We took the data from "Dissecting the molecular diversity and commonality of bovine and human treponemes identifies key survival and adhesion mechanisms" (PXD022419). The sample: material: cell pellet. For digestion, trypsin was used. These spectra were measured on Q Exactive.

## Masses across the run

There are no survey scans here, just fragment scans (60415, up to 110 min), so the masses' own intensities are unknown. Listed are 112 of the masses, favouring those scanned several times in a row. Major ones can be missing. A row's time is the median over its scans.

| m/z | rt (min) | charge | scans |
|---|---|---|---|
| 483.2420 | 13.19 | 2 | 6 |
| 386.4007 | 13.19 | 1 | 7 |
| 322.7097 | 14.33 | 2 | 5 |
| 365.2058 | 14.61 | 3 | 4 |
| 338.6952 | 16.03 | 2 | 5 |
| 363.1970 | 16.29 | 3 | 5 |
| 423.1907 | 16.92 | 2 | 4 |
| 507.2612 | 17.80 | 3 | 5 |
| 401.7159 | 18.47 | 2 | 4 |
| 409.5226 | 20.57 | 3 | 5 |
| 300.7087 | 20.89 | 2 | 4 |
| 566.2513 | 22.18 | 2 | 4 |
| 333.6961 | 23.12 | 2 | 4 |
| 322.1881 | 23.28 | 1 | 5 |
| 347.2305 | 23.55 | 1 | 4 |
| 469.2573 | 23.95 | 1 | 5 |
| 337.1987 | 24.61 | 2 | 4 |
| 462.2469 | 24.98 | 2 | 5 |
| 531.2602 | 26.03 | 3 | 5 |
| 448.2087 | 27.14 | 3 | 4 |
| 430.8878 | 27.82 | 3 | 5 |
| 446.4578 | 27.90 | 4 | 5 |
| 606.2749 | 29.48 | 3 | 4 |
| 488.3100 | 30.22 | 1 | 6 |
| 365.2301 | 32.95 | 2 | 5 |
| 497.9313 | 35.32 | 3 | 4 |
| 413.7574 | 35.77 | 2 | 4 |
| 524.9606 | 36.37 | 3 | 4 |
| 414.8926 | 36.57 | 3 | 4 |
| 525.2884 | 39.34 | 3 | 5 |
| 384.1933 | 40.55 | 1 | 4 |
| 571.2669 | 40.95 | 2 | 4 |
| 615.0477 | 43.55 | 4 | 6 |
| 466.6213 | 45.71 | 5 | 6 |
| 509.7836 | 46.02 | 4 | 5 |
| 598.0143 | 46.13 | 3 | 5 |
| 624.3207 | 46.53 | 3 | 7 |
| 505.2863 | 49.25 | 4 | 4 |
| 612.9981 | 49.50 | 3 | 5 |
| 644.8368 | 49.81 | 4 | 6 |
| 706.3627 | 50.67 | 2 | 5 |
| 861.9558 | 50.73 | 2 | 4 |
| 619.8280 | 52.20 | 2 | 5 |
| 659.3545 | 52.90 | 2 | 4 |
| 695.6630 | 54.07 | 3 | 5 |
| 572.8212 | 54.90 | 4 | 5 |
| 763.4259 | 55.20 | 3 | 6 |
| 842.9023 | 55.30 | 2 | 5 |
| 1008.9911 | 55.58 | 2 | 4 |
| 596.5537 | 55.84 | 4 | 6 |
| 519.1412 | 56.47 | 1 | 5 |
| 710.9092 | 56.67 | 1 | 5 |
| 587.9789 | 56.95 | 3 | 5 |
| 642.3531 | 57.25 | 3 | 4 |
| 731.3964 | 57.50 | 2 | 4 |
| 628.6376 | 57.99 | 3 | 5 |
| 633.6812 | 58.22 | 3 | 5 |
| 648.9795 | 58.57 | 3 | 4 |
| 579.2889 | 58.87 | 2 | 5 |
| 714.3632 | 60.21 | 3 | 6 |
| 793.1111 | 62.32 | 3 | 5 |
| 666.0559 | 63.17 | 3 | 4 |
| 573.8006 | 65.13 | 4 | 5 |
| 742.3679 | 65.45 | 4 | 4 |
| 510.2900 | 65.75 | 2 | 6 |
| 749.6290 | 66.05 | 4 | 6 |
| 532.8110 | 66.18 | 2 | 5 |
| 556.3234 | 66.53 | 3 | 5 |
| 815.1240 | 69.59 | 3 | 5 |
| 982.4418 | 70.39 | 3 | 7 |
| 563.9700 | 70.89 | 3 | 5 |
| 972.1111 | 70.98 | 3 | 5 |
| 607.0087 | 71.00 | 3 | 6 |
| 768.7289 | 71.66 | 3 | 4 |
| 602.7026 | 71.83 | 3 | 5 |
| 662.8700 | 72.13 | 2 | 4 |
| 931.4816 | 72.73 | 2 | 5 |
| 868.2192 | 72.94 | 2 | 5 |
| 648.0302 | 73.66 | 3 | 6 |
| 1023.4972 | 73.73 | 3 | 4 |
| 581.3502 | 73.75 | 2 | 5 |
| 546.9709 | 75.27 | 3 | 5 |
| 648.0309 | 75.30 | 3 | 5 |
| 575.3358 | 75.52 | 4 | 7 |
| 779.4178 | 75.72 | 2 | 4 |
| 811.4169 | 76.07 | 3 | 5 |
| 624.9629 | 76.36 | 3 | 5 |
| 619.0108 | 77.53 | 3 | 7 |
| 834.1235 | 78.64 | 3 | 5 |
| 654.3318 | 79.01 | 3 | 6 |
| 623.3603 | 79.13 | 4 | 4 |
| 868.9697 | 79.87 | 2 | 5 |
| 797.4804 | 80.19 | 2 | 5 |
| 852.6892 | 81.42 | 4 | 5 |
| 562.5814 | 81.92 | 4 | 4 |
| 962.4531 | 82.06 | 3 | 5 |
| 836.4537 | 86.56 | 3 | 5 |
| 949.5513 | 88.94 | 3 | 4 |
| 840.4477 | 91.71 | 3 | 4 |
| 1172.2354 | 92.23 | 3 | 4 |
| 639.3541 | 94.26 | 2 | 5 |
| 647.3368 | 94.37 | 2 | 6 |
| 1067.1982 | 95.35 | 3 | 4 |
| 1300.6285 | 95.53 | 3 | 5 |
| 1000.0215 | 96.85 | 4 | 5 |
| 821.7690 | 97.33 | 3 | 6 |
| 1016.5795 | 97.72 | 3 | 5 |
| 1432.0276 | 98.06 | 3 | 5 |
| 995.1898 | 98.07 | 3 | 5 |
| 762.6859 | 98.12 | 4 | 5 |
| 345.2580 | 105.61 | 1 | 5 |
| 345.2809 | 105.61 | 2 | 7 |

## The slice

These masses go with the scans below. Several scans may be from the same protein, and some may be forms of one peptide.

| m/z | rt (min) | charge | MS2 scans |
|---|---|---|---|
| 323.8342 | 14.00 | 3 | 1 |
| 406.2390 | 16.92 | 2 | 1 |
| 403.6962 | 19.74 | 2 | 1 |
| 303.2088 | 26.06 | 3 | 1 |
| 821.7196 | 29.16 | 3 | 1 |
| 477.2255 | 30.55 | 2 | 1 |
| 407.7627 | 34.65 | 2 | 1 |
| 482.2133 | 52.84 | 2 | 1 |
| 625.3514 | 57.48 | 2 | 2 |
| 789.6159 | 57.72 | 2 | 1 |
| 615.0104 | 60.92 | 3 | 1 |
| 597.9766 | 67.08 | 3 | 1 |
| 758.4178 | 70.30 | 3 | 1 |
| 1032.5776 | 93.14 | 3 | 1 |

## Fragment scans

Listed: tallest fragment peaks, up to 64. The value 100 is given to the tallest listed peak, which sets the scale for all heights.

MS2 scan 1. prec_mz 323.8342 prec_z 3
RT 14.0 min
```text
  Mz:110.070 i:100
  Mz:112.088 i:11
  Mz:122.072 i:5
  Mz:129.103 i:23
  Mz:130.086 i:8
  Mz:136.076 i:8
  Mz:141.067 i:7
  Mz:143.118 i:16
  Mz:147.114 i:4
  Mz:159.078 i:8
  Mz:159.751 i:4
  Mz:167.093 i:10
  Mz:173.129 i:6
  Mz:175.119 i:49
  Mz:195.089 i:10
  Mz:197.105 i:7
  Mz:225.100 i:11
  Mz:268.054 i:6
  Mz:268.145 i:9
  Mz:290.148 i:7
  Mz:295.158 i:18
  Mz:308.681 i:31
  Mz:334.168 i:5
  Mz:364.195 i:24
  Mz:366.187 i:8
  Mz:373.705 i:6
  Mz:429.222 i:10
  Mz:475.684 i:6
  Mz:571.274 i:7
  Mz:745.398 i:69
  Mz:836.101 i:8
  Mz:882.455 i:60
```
Matched peaks: y1 +R 175.119 | y2 +D 290.148 | y5²⁺ +GLR 308.681 | y6 +E 745.398 | y7 +H 882.455 | b2 +SH 225.100 | y3-NH3 429.222 | y6-H2O²⁺ 364.195 | a2 197.105 | immonium H 110.070 | immonium R-NH3 112.088
Candidate sequences:
* SHEGLRDR (probable)
Protein: Galactokinase (galK, A0A0B7GWT2, Treponema phagedenis)

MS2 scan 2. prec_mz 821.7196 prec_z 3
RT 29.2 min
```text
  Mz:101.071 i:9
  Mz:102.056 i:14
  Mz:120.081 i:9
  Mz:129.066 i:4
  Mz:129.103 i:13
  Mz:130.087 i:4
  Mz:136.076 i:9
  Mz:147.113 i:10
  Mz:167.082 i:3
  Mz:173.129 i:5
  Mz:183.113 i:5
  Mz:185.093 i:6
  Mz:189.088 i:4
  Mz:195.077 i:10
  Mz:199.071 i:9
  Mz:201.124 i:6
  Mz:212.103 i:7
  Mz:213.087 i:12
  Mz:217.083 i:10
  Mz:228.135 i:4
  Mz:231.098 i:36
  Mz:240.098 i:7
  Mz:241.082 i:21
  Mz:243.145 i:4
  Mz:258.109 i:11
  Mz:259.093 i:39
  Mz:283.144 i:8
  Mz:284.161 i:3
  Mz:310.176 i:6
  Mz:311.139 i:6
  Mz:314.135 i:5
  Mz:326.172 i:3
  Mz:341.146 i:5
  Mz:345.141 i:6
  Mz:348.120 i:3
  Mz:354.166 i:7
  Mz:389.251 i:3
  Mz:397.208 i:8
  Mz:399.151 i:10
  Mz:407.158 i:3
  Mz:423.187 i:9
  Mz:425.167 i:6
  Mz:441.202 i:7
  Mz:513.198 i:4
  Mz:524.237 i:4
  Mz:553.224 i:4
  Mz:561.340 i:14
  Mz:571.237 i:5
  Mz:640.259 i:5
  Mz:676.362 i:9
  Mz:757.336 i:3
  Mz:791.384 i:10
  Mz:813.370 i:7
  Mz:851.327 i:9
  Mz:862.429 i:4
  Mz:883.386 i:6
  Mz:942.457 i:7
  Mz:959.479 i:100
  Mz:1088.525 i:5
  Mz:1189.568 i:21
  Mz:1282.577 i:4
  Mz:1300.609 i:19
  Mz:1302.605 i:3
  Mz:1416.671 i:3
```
Matched peaks: y1 +K 147.113 | y3 +NK 389.251 | y5 +TA 561.340 | y6 +D 676.362 | y7 +D 791.384 | y8 +A 862.429 | y9 +P 959.479 | y10 +E 1088.525 | y11 +T 1189.568 | b2 +EE 259.093 | y1-H2O 129.103 | y1-NH3 130.087 | y9-NH3 942.457 | y12-NH3 1300.609 | b2-H2O 241.082 | b3-H2O 354.166 | b4-H2O 441.202 | a1 102.056 | a2 231.098 | internal IS-CO 173.129 | internal IS-H2O 183.113 | internal SE-CO 189.088 | internal SE-H2O 199.071 | internal IS 201.124 | internal SE 217.083 | internal VQ 228.135 | internal EQ-H2O 240.098 | internal NK 243.145 | internal EQ 258.109 | internal SEQ 345.141 | internal PADD 399.151 | internal PADDTA 571.237 | immonium Q 101.071
Candidate sequences:
* EEISEQETTVQTEPADDTANKK (secure)
Protein: Uncharacterized protein (FUT82_16350, A0AAE6IXL0, Treponema phagedenis)

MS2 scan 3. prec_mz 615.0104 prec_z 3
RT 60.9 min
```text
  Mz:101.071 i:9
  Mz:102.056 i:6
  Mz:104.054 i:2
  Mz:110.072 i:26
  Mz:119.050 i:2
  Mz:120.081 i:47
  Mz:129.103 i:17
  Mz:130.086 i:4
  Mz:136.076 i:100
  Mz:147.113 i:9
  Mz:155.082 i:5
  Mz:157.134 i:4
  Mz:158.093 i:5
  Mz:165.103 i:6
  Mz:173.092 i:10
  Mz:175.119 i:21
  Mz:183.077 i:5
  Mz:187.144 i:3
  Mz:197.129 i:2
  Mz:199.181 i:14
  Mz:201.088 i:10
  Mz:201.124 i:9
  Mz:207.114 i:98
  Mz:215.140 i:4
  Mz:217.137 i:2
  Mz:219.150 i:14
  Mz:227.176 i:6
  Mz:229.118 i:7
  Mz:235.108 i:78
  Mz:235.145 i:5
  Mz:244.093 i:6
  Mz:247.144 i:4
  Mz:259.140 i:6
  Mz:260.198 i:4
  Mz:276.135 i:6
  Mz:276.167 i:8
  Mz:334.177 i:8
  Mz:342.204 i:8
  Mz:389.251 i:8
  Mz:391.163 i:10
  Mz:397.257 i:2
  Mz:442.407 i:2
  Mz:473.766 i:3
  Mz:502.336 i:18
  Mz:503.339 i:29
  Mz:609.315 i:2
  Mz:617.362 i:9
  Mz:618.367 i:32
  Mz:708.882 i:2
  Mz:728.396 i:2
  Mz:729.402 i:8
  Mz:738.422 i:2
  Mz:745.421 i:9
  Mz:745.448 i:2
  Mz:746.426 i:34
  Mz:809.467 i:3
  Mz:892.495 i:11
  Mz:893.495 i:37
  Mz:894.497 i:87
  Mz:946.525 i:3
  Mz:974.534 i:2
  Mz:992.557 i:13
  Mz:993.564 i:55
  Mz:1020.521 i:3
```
Matched peaks: y1 +K 147.113 | y2 +L 260.198 | y3 +H 397.257 | y6 +NVQ 738.422 | y7 +A 809.467 | y8 +H 946.525 | y8²⁺ 473.766 | y12²⁺ 708.882 | b2 +EA 201.088 | y1-H2O 129.103 | y1-NH3 130.086 | b2-H2O 183.077 | a1 102.056 | a2 173.092 | immonium Q 101.071 | immonium H 110.072
Candidate sequences:
* EALLDILEHANVQHLK (probable)
Protein: Galactokinase (galK, A0A0B7GWT2, Treponema phagedenis)

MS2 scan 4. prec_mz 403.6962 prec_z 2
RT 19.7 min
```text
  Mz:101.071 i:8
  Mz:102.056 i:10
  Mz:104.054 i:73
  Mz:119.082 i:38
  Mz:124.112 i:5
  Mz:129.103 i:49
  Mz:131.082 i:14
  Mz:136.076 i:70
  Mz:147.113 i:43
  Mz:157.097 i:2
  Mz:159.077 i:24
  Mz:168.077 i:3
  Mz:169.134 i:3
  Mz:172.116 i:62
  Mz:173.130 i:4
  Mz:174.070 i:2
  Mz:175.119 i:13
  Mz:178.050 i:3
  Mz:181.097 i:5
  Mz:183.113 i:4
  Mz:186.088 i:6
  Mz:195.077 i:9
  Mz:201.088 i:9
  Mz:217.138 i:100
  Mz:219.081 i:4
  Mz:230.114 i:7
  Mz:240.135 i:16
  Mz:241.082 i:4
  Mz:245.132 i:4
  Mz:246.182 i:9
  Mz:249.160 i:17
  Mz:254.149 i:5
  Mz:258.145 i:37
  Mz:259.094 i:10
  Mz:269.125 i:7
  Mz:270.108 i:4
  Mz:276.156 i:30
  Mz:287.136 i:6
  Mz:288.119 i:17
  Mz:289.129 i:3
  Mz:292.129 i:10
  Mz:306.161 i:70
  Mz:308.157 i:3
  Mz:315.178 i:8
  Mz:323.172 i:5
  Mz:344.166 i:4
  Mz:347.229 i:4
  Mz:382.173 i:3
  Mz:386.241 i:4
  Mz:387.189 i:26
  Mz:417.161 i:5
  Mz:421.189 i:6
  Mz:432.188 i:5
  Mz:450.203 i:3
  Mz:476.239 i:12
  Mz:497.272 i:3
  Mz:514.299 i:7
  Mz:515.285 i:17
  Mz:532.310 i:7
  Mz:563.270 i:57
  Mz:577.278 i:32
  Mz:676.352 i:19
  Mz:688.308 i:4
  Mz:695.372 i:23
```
Matched peaks: y1 +R 175.119 | y2 +M 306.161 | y3 +D 421.189 | y5 +GV 577.278 | b2 +TQ 230.114 | b3 +G 287.136 | y6-NH3 688.308 | y6-H2O²⁺ 344.166 | b3-H2O 269.125 | b3-NH3 270.108 | immonium Q 101.071 | immonium M 104.054
Candidate sequences:
* TQGVDMR (secure)
Protein: Na+/H+ antiporter NhaC family protein (FUT82_14075, A0A0B7GU70, Treponema phagedenis)

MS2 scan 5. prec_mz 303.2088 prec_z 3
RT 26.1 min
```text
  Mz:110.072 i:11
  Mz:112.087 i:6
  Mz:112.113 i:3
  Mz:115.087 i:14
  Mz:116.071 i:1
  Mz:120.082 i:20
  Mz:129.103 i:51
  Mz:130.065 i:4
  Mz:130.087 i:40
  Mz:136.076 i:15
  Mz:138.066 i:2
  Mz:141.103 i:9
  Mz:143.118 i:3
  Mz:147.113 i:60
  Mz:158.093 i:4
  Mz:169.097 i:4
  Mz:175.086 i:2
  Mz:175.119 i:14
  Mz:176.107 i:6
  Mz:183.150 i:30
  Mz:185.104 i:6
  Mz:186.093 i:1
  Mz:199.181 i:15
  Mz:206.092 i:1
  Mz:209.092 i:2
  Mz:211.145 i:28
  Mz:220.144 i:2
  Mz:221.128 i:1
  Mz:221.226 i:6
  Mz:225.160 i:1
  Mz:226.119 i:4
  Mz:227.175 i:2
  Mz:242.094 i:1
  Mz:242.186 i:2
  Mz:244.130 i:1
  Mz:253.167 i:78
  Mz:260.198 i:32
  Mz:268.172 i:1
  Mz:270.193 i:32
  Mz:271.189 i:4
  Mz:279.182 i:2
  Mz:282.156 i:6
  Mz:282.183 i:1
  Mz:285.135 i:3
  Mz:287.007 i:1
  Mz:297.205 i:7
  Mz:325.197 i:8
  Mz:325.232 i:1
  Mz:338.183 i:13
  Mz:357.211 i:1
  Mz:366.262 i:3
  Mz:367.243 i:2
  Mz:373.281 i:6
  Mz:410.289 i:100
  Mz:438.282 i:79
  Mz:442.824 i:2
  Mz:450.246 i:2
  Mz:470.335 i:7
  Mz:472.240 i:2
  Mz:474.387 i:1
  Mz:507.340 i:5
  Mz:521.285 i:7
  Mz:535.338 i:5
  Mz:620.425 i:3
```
Matched peaks: y1 +K 147.113 | y2 +I 260.198 | y3 +I 373.281 | y4 +P 470.335 | y5²⁺ +A 271.189 | b2 +IR 270.193 | b3 +P 367.243 | b4 +A 438.282 | b5 +P 535.338 | b5²⁺ 268.172 | y1-H2O 129.103 | y1-NH3 130.087 | y2-H2O 242.186 | b2-NH3 253.167 | b3-H2O²⁺ 175.119 | a4 410.289 | a5 507.340 | precursor-H2O³⁺ 297.205 | internal PA-CO 141.103 | internal PA 169.097 | internal PI-CO 183.150 | internal II-CO 199.181 | internal PI 211.145 | internal II 227.175 | internal API 282.183 | internal RPA 325.197 | immonium R-NH3 112.087
Candidate sequences:
* IRPAPIIK (secure)
Protein: 2-amino-4-hydroxy-6-hydroxymethyldihydropteridine pyrophosphokinase (folK, A0A0B7H164, Treponema phagedenis)

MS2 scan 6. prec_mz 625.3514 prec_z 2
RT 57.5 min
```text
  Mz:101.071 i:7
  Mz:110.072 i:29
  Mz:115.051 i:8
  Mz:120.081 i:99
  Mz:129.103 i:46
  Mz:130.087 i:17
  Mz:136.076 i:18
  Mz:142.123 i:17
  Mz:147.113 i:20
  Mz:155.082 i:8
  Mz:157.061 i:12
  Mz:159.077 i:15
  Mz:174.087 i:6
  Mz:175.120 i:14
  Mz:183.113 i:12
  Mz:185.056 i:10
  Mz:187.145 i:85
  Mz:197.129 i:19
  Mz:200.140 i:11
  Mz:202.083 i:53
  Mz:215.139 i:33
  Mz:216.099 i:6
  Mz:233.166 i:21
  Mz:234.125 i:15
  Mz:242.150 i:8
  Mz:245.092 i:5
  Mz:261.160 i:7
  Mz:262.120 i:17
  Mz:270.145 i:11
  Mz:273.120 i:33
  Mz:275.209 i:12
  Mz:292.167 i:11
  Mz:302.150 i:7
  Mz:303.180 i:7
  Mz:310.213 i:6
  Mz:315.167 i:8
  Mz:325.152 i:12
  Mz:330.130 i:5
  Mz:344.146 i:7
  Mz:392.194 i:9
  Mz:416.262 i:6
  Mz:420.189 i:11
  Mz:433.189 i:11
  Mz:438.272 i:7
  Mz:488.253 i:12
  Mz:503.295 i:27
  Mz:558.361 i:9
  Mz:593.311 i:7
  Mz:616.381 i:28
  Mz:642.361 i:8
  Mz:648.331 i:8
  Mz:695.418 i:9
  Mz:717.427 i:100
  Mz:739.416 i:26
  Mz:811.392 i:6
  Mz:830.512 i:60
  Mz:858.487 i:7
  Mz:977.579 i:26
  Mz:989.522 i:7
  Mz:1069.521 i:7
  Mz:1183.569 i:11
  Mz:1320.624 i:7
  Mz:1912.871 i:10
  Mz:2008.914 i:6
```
Matched peaks: y1 +R 175.120 | y3 +GA 303.180 | y4 +I 416.262 | y5 +S 503.295 | y6 +I 616.381 | y7 +T 717.427 | y8 +L 830.512 | y9 +F 977.579 | b2 +TG 159.077 | b3 +N 273.120 | b4 +F 420.189 | a4 392.194 | internal IGA 242.150 | immonium F 120.081
Candidate sequences:
* TGNFLTISIGAR (secure)
Protein: Uncharacterized protein (FUT82_16350, A0AAE6IXL0, Treponema phagedenis)
Probable second peptide in the scan: SNIQVDDLMYHGLAAVK, charge 3, m/z 625.32; its peaks: y1 147.113 | b2 202.083 | b3 315.167 | y6 558.361 | y7 695.418 | y8 858.487 | y9 989.522

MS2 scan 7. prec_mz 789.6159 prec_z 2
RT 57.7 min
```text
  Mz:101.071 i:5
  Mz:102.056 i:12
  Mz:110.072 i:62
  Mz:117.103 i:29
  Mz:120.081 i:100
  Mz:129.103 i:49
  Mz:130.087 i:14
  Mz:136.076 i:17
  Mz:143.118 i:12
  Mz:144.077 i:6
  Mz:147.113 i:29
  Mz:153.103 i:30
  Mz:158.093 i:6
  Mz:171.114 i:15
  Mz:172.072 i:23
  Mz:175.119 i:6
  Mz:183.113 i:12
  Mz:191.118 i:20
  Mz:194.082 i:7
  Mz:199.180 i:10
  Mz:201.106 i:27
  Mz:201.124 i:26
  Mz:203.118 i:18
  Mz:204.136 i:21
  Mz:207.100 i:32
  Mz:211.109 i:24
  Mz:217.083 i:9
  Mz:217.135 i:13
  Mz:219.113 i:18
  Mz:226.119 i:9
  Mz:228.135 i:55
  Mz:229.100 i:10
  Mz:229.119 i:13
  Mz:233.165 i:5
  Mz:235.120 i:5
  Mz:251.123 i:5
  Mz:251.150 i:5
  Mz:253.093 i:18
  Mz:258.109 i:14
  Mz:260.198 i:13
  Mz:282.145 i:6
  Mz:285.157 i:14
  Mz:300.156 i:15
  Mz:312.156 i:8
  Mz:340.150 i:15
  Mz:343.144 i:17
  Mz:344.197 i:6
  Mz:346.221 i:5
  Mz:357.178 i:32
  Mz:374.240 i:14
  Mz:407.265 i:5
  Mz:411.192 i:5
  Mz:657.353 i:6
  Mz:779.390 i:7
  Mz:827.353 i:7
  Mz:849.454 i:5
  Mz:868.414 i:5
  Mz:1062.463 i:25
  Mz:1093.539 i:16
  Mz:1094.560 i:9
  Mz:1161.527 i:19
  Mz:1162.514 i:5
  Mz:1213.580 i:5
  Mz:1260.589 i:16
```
Matched peaks: nothing assigned
Candidate sequences: unknown

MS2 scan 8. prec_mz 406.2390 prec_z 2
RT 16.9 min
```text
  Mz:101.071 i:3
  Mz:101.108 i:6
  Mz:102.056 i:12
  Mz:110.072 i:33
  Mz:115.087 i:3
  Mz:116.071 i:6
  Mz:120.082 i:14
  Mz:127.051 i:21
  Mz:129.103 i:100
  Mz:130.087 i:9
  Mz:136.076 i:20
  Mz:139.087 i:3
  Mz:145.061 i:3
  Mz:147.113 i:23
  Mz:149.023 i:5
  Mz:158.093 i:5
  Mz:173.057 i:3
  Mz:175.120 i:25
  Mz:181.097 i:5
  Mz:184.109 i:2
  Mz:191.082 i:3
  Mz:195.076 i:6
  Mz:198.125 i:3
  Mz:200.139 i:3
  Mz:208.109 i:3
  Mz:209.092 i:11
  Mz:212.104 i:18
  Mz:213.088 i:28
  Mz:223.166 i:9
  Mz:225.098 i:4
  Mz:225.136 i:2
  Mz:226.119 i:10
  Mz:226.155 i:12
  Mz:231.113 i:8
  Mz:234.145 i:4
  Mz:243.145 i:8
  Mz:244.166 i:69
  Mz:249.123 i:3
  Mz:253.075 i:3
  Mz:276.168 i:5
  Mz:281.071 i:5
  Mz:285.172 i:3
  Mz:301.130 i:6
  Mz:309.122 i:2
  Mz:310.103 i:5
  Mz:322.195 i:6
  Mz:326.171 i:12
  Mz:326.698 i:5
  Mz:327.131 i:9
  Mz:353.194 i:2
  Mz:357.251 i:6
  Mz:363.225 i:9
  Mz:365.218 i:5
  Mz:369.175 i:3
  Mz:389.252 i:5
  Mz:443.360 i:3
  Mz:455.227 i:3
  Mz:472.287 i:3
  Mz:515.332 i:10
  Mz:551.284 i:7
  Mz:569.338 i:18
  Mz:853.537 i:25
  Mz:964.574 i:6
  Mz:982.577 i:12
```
Matched peaks: y1 +K 147.113 | y2 +P 244.166 | y3 +I 357.251 | y5 +PD 569.338 | y5²⁺ 285.172 | b2 +KN 243.145 | b4 +PD 455.227 | y1-H2O 129.103 | y1-NH3 130.087 | y2-H2O 226.155 | y5-H2O²⁺ 276.168 | b2-H2O 225.136 | b2-NH3 226.119 | b5-NH3 551.284 | a1 101.108 | internal PDI 326.171 | internal NPD 327.131
Candidate sequences:
* KNPDIPK (secure)
Protein: Galactokinase (galK, A0A0B7GWT2, Treponema phagedenis)

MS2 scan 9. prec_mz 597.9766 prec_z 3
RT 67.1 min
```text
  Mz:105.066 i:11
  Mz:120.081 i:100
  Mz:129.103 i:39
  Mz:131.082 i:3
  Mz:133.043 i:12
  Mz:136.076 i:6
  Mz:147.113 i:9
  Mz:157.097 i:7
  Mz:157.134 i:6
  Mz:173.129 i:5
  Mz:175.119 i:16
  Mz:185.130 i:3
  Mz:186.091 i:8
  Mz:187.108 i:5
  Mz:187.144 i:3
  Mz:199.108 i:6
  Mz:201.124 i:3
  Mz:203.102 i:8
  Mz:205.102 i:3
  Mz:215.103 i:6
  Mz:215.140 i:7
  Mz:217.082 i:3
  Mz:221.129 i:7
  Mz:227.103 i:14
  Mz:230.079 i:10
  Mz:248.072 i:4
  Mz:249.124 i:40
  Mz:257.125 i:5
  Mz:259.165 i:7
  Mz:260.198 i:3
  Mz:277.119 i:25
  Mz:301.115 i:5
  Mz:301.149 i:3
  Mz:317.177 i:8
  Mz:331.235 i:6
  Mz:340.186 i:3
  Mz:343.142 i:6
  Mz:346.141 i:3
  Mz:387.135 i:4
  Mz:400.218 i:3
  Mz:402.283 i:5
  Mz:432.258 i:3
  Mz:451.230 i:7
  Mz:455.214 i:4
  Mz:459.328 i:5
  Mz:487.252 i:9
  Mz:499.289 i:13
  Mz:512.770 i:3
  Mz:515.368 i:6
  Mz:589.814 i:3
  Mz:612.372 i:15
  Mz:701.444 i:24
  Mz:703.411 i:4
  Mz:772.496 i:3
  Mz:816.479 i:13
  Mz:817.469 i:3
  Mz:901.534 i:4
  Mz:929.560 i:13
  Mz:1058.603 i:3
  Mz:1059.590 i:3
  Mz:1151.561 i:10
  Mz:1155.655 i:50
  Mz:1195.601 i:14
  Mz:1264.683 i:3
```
Matched peaks: y1 +R 175.119 | y3 +VK 402.283 | y4 +L 515.368 | y5 +W 701.444 | y6 +D 816.479 | y7 +L 929.560 | y8 +E 1058.603 | y9 +P 1155.655 | b2 +FE 277.119 | a2 249.124 | internal IS-CO 173.129 | internal PE-CO 199.108 | internal IS 201.124 | internal PE 227.103 | internal SC(+57.02) 248.072 | internal PEL 340.186 | internal C(+57.02)PE 387.135 | internal PELD 455.214 | immonium F 120.081 | immonium C(cam) 133.043
Candidate sequences:
* FEISC(+57.02)PELDWLVKR (probable)
* FEISC(+57.02)PELDWIVKR (outside chance)
Protein: Galactokinase (galK, A0A0B7GWT2, Treponema phagedenis)
Probable second peptide in the scan: GVDKVIIAGGDVDTFEEAIKALK, charge 4, m/z 597.83; its peaks: y1 147.113 | b2 157.097 | y2 260.198 | y3 331.235 | b4 400.218 | y4 459.328 | b5 499.289 | b6 612.372 | y7 772.496 | y8 901.534 | y11 1264.683

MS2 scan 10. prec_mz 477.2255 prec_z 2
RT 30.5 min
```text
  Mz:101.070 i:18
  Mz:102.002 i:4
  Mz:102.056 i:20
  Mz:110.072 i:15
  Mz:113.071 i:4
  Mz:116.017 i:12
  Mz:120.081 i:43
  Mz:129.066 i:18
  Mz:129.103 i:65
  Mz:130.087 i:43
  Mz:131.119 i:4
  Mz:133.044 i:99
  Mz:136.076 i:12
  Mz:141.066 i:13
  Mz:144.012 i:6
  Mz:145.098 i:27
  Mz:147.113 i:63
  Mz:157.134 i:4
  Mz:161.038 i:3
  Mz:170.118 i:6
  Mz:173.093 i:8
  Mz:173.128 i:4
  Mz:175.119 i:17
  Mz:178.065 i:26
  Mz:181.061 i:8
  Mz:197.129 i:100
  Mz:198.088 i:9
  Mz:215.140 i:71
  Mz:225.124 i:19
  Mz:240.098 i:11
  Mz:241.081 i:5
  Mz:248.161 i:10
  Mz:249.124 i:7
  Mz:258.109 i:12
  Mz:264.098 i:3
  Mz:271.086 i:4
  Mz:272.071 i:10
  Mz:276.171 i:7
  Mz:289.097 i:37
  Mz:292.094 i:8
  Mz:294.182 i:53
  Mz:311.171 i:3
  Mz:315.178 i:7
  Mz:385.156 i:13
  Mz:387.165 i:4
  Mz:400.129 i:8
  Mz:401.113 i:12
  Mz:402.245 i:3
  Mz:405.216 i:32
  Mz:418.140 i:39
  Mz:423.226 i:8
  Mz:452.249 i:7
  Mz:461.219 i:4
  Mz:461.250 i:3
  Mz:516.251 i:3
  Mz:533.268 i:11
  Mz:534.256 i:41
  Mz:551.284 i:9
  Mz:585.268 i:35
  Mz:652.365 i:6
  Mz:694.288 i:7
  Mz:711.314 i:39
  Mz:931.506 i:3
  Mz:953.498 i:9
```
Matched peaks: y1 +K 147.113 | y2 +F 294.182 | y3 +E 423.226 | y4 +Q 551.284 | y5 +C(+57.02) 711.314 | y1-H2O 129.103 | y1-NH3 130.087 | y2-H2O 276.171 | y3-H2O 405.216 | y4-H2O 533.268 | y4-NH3 534.256 | y5-NH3 694.288 | b2-H2O 225.124 | b3-H2O 385.156 | a1 102.056 | a2 215.140 | internal C(+57.02)QE-H2O 400.129 | internal C(+57.02)QE 418.140 | immonium Q 101.070 | immonium F 120.081 | immonium C(cam) 133.044
Candidate sequences:
* ELC(+57.02)QEFK (secure)
Protein: Na+/H+ antiporter NhaC family protein (FUT82_14075, A0A0B7GU70, Treponema phagedenis)

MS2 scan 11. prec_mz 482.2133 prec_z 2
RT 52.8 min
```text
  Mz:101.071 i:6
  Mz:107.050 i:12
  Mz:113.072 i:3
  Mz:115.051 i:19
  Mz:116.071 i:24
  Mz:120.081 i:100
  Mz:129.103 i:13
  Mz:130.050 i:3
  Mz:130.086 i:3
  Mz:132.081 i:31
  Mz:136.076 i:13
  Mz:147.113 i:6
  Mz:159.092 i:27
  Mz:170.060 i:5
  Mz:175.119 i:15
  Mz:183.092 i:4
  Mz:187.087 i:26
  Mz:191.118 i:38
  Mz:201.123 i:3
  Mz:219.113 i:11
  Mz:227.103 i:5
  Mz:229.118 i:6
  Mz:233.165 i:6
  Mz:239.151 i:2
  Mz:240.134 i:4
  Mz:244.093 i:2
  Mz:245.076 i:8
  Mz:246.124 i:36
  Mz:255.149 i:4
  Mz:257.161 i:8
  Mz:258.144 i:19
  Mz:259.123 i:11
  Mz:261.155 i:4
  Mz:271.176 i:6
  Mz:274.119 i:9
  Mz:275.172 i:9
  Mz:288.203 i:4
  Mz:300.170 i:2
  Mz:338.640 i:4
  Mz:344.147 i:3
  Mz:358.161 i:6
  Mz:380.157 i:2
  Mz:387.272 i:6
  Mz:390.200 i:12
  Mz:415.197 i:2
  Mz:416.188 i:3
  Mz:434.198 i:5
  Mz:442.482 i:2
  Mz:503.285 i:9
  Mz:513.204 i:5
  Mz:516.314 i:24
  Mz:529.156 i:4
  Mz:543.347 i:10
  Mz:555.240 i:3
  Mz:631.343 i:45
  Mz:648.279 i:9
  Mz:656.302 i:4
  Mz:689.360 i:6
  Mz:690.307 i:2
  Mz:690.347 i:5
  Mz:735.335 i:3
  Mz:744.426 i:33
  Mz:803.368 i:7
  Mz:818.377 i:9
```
Matched peaks: nothing assigned
Candidate sequences: unidentified

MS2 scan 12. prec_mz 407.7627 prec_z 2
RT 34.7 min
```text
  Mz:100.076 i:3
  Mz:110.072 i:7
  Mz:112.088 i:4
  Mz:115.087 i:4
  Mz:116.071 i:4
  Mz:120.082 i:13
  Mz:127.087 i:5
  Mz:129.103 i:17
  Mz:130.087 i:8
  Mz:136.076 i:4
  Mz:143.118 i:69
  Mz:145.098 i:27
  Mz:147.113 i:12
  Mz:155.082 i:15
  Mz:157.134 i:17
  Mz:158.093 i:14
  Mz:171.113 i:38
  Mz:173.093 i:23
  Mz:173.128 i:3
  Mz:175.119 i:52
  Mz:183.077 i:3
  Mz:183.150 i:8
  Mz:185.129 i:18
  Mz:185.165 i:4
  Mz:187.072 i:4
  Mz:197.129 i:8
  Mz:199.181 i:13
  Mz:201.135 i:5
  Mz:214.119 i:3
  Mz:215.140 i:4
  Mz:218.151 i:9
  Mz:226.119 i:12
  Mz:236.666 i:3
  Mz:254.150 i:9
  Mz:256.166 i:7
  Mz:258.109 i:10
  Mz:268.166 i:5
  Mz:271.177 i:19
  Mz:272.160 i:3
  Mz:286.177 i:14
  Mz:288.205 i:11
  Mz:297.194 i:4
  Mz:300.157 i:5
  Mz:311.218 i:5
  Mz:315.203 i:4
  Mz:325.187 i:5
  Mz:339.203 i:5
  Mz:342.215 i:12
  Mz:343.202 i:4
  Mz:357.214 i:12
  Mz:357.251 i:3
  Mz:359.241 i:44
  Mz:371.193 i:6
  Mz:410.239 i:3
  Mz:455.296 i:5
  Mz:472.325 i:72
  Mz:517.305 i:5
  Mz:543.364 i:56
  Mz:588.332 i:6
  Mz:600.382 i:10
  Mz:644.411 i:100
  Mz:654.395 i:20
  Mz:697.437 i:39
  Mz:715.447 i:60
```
Matched peaks: y1 +R 175.119 | y2 +L 288.205 | y3 +A 359.241 | y4 +L 472.325 | y4²⁺ 236.666 | y5 +A 543.364 | y6 +T 644.411 | y7 +A 715.447 | b2 +VA 171.113 | b3 +T 272.160 | b4 +A 343.202 | y1-NH3 158.093 | y2-NH3 271.177 | y3-NH3 342.215 | y4-NH3 455.296 | y7-H2O 697.437 | b3-H2O 254.150 | b4-H2O 325.187 | a2 143.118 | a4 315.203 | internal AT-CO 145.098 | internal AT-H2O 155.082 | internal AL-CO 157.134 | internal AT 173.093 | internal AL 185.129 | internal ALA 256.166 | internal TAL-H2O 268.166 | internal TAL 286.177 | internal ATAL 357.214 | immonium R-NH3 112.088
Candidate sequences:
* VATALALR (secure)
Protein: Galactokinase (galK, A0A0B7GWT2, Treponema phagedenis)

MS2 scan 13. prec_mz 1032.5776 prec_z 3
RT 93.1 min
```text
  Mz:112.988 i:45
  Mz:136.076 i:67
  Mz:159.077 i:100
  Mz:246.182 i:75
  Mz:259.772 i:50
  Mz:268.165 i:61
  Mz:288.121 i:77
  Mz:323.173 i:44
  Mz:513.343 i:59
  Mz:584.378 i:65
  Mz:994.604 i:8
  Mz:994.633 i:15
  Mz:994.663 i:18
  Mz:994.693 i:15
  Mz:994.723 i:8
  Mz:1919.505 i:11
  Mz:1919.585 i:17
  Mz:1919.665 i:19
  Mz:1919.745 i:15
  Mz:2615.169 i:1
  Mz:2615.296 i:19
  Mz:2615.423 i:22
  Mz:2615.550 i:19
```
Matched peaks: y2 +VK 246.182 | y5 +GPI 513.343 | y6 +A 584.378 | y10 994.663 | b2 +SA 159.077 | b3 +E 288.121 | internal GPI 268.165
Candidate sequences:
* SAEVGIGALTMLTDAATANNTVAIIIAGPIVK (uncertain)
Protein: Na+/H+ antiporter NhaC family protein (FUT82_14075, A0A0B7GU70, Treponema phagedenis), if the peptide is right

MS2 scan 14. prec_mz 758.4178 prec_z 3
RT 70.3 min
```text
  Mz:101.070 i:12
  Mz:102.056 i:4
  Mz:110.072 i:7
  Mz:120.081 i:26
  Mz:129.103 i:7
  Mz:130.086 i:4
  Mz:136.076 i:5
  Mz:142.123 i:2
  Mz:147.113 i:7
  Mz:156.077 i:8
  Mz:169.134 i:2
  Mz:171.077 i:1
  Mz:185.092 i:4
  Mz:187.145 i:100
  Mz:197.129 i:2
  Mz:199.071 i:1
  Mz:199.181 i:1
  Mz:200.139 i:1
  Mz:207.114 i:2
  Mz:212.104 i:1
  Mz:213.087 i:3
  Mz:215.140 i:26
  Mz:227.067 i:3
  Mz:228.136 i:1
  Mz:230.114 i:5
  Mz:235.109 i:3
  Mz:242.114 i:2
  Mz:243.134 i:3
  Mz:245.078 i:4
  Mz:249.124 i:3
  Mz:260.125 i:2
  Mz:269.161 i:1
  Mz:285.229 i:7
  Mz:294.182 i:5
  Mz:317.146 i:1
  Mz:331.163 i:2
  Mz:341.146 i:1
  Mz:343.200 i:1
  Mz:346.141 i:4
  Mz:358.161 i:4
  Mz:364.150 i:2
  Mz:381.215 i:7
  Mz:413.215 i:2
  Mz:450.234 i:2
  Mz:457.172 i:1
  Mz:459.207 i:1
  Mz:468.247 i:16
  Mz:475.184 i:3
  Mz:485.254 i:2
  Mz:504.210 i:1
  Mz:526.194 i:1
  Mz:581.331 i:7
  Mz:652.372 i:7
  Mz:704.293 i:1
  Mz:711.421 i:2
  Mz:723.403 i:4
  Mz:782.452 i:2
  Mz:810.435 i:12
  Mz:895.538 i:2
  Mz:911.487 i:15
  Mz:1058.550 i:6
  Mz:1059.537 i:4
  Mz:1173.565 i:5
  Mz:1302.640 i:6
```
Matched peaks: y1 +H 156.077 | y2 +L 269.161 | y4 +GS 413.215 | y4²⁺ 207.114 | b4 485.254 | b6 +IL 711.421 | b7 +A 782.452 | b8 +L 895.538 | immonium Q 101.070 | immonium E 102.056 | immonium H 110.072 | immonium Y 136.076
Candidate sequences:
* LYAHILALLPDQGVENIGSLH (favoured)
Protein: 2-amino-4-hydroxy-6-hydroxymethyldihydropteridine pyrophosphokinase (folK, A0A0B7H164, Treponema phagedenis), if the peptide is right
Probable second peptide in the scan: TLEDFTSAALSSFK, charge 2, m/z 758.88; its peaks: y1 147.113 | b2 215.140 | y2 294.182 | y3 381.215 | b4 459.207 | y4 468.247 | y5 581.331 | y6 652.372 | y7 723.403 | y8 810.435 | y9 911.487 | y10 1058.550

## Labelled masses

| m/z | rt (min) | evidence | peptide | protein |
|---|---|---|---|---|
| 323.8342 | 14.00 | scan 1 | SHEGLRDR | galK |
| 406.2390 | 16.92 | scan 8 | KNPDIPK | galK |
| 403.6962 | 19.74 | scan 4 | TQGVDMR | Na+/H+ antiporter NhaC family protein (A0A0B7GU70) |
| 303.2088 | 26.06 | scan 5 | IRPAPIIK | folK |
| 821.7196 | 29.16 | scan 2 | EEISEQETTVQTEPADDTANKK | Uncharacterized protein (A0AAE6IXL0) |
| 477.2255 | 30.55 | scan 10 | ELC(+57.02)QEFK | Na+/H+ antiporter NhaC family protein (A0A0B7GU70) |
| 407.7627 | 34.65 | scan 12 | VATALALR | galK |
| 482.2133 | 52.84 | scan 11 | unassigned | - |
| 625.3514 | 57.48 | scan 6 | TGNFLTISIGAR | Uncharacterized protein (A0AAE6IXL0) |
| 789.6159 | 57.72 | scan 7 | unassigned | - |
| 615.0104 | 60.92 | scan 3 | EALLDILEHANVQHLK | galK |
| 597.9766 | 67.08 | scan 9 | FEISC(+57.02)PELDWLVKR | galK |
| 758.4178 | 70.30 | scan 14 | LYAHILALLPDQGVENIGSLH (uncertain) | folK, if the peptide is right |
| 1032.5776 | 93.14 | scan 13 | SAEVGIGALTMLTDAATANNTVAIIIAGPIVK (uncertain) | Na+/H+ antiporter NhaC family protein (A0A0B7GU70), if the peptide is right |

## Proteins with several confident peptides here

- Scans 1, 3, 8, 9 and 12: 5 peptides of Galactokinase (galK, A0A0B7GWT2, Treponema phagedenis). These scans cover residues 130-137, 147-162, 235-241 and 296-317 of its 384 residues.
- Scans 2 and 6: 2 peptides of Uncharacterized protein (FUT82_16350, A0AAE6IXL0, Treponema phagedenis). These scans cover residues 21-42 and 211-222 of its 225 residues.
- Scans 4 and 10: 2 peptides of Na+/H+ antiporter NhaC family protein (FUT82_14075, A0A0B7GU70, Treponema phagedenis). These scans cover residues 188-194 and 361-367 of its 451 residues. Scan 13 may belong here too.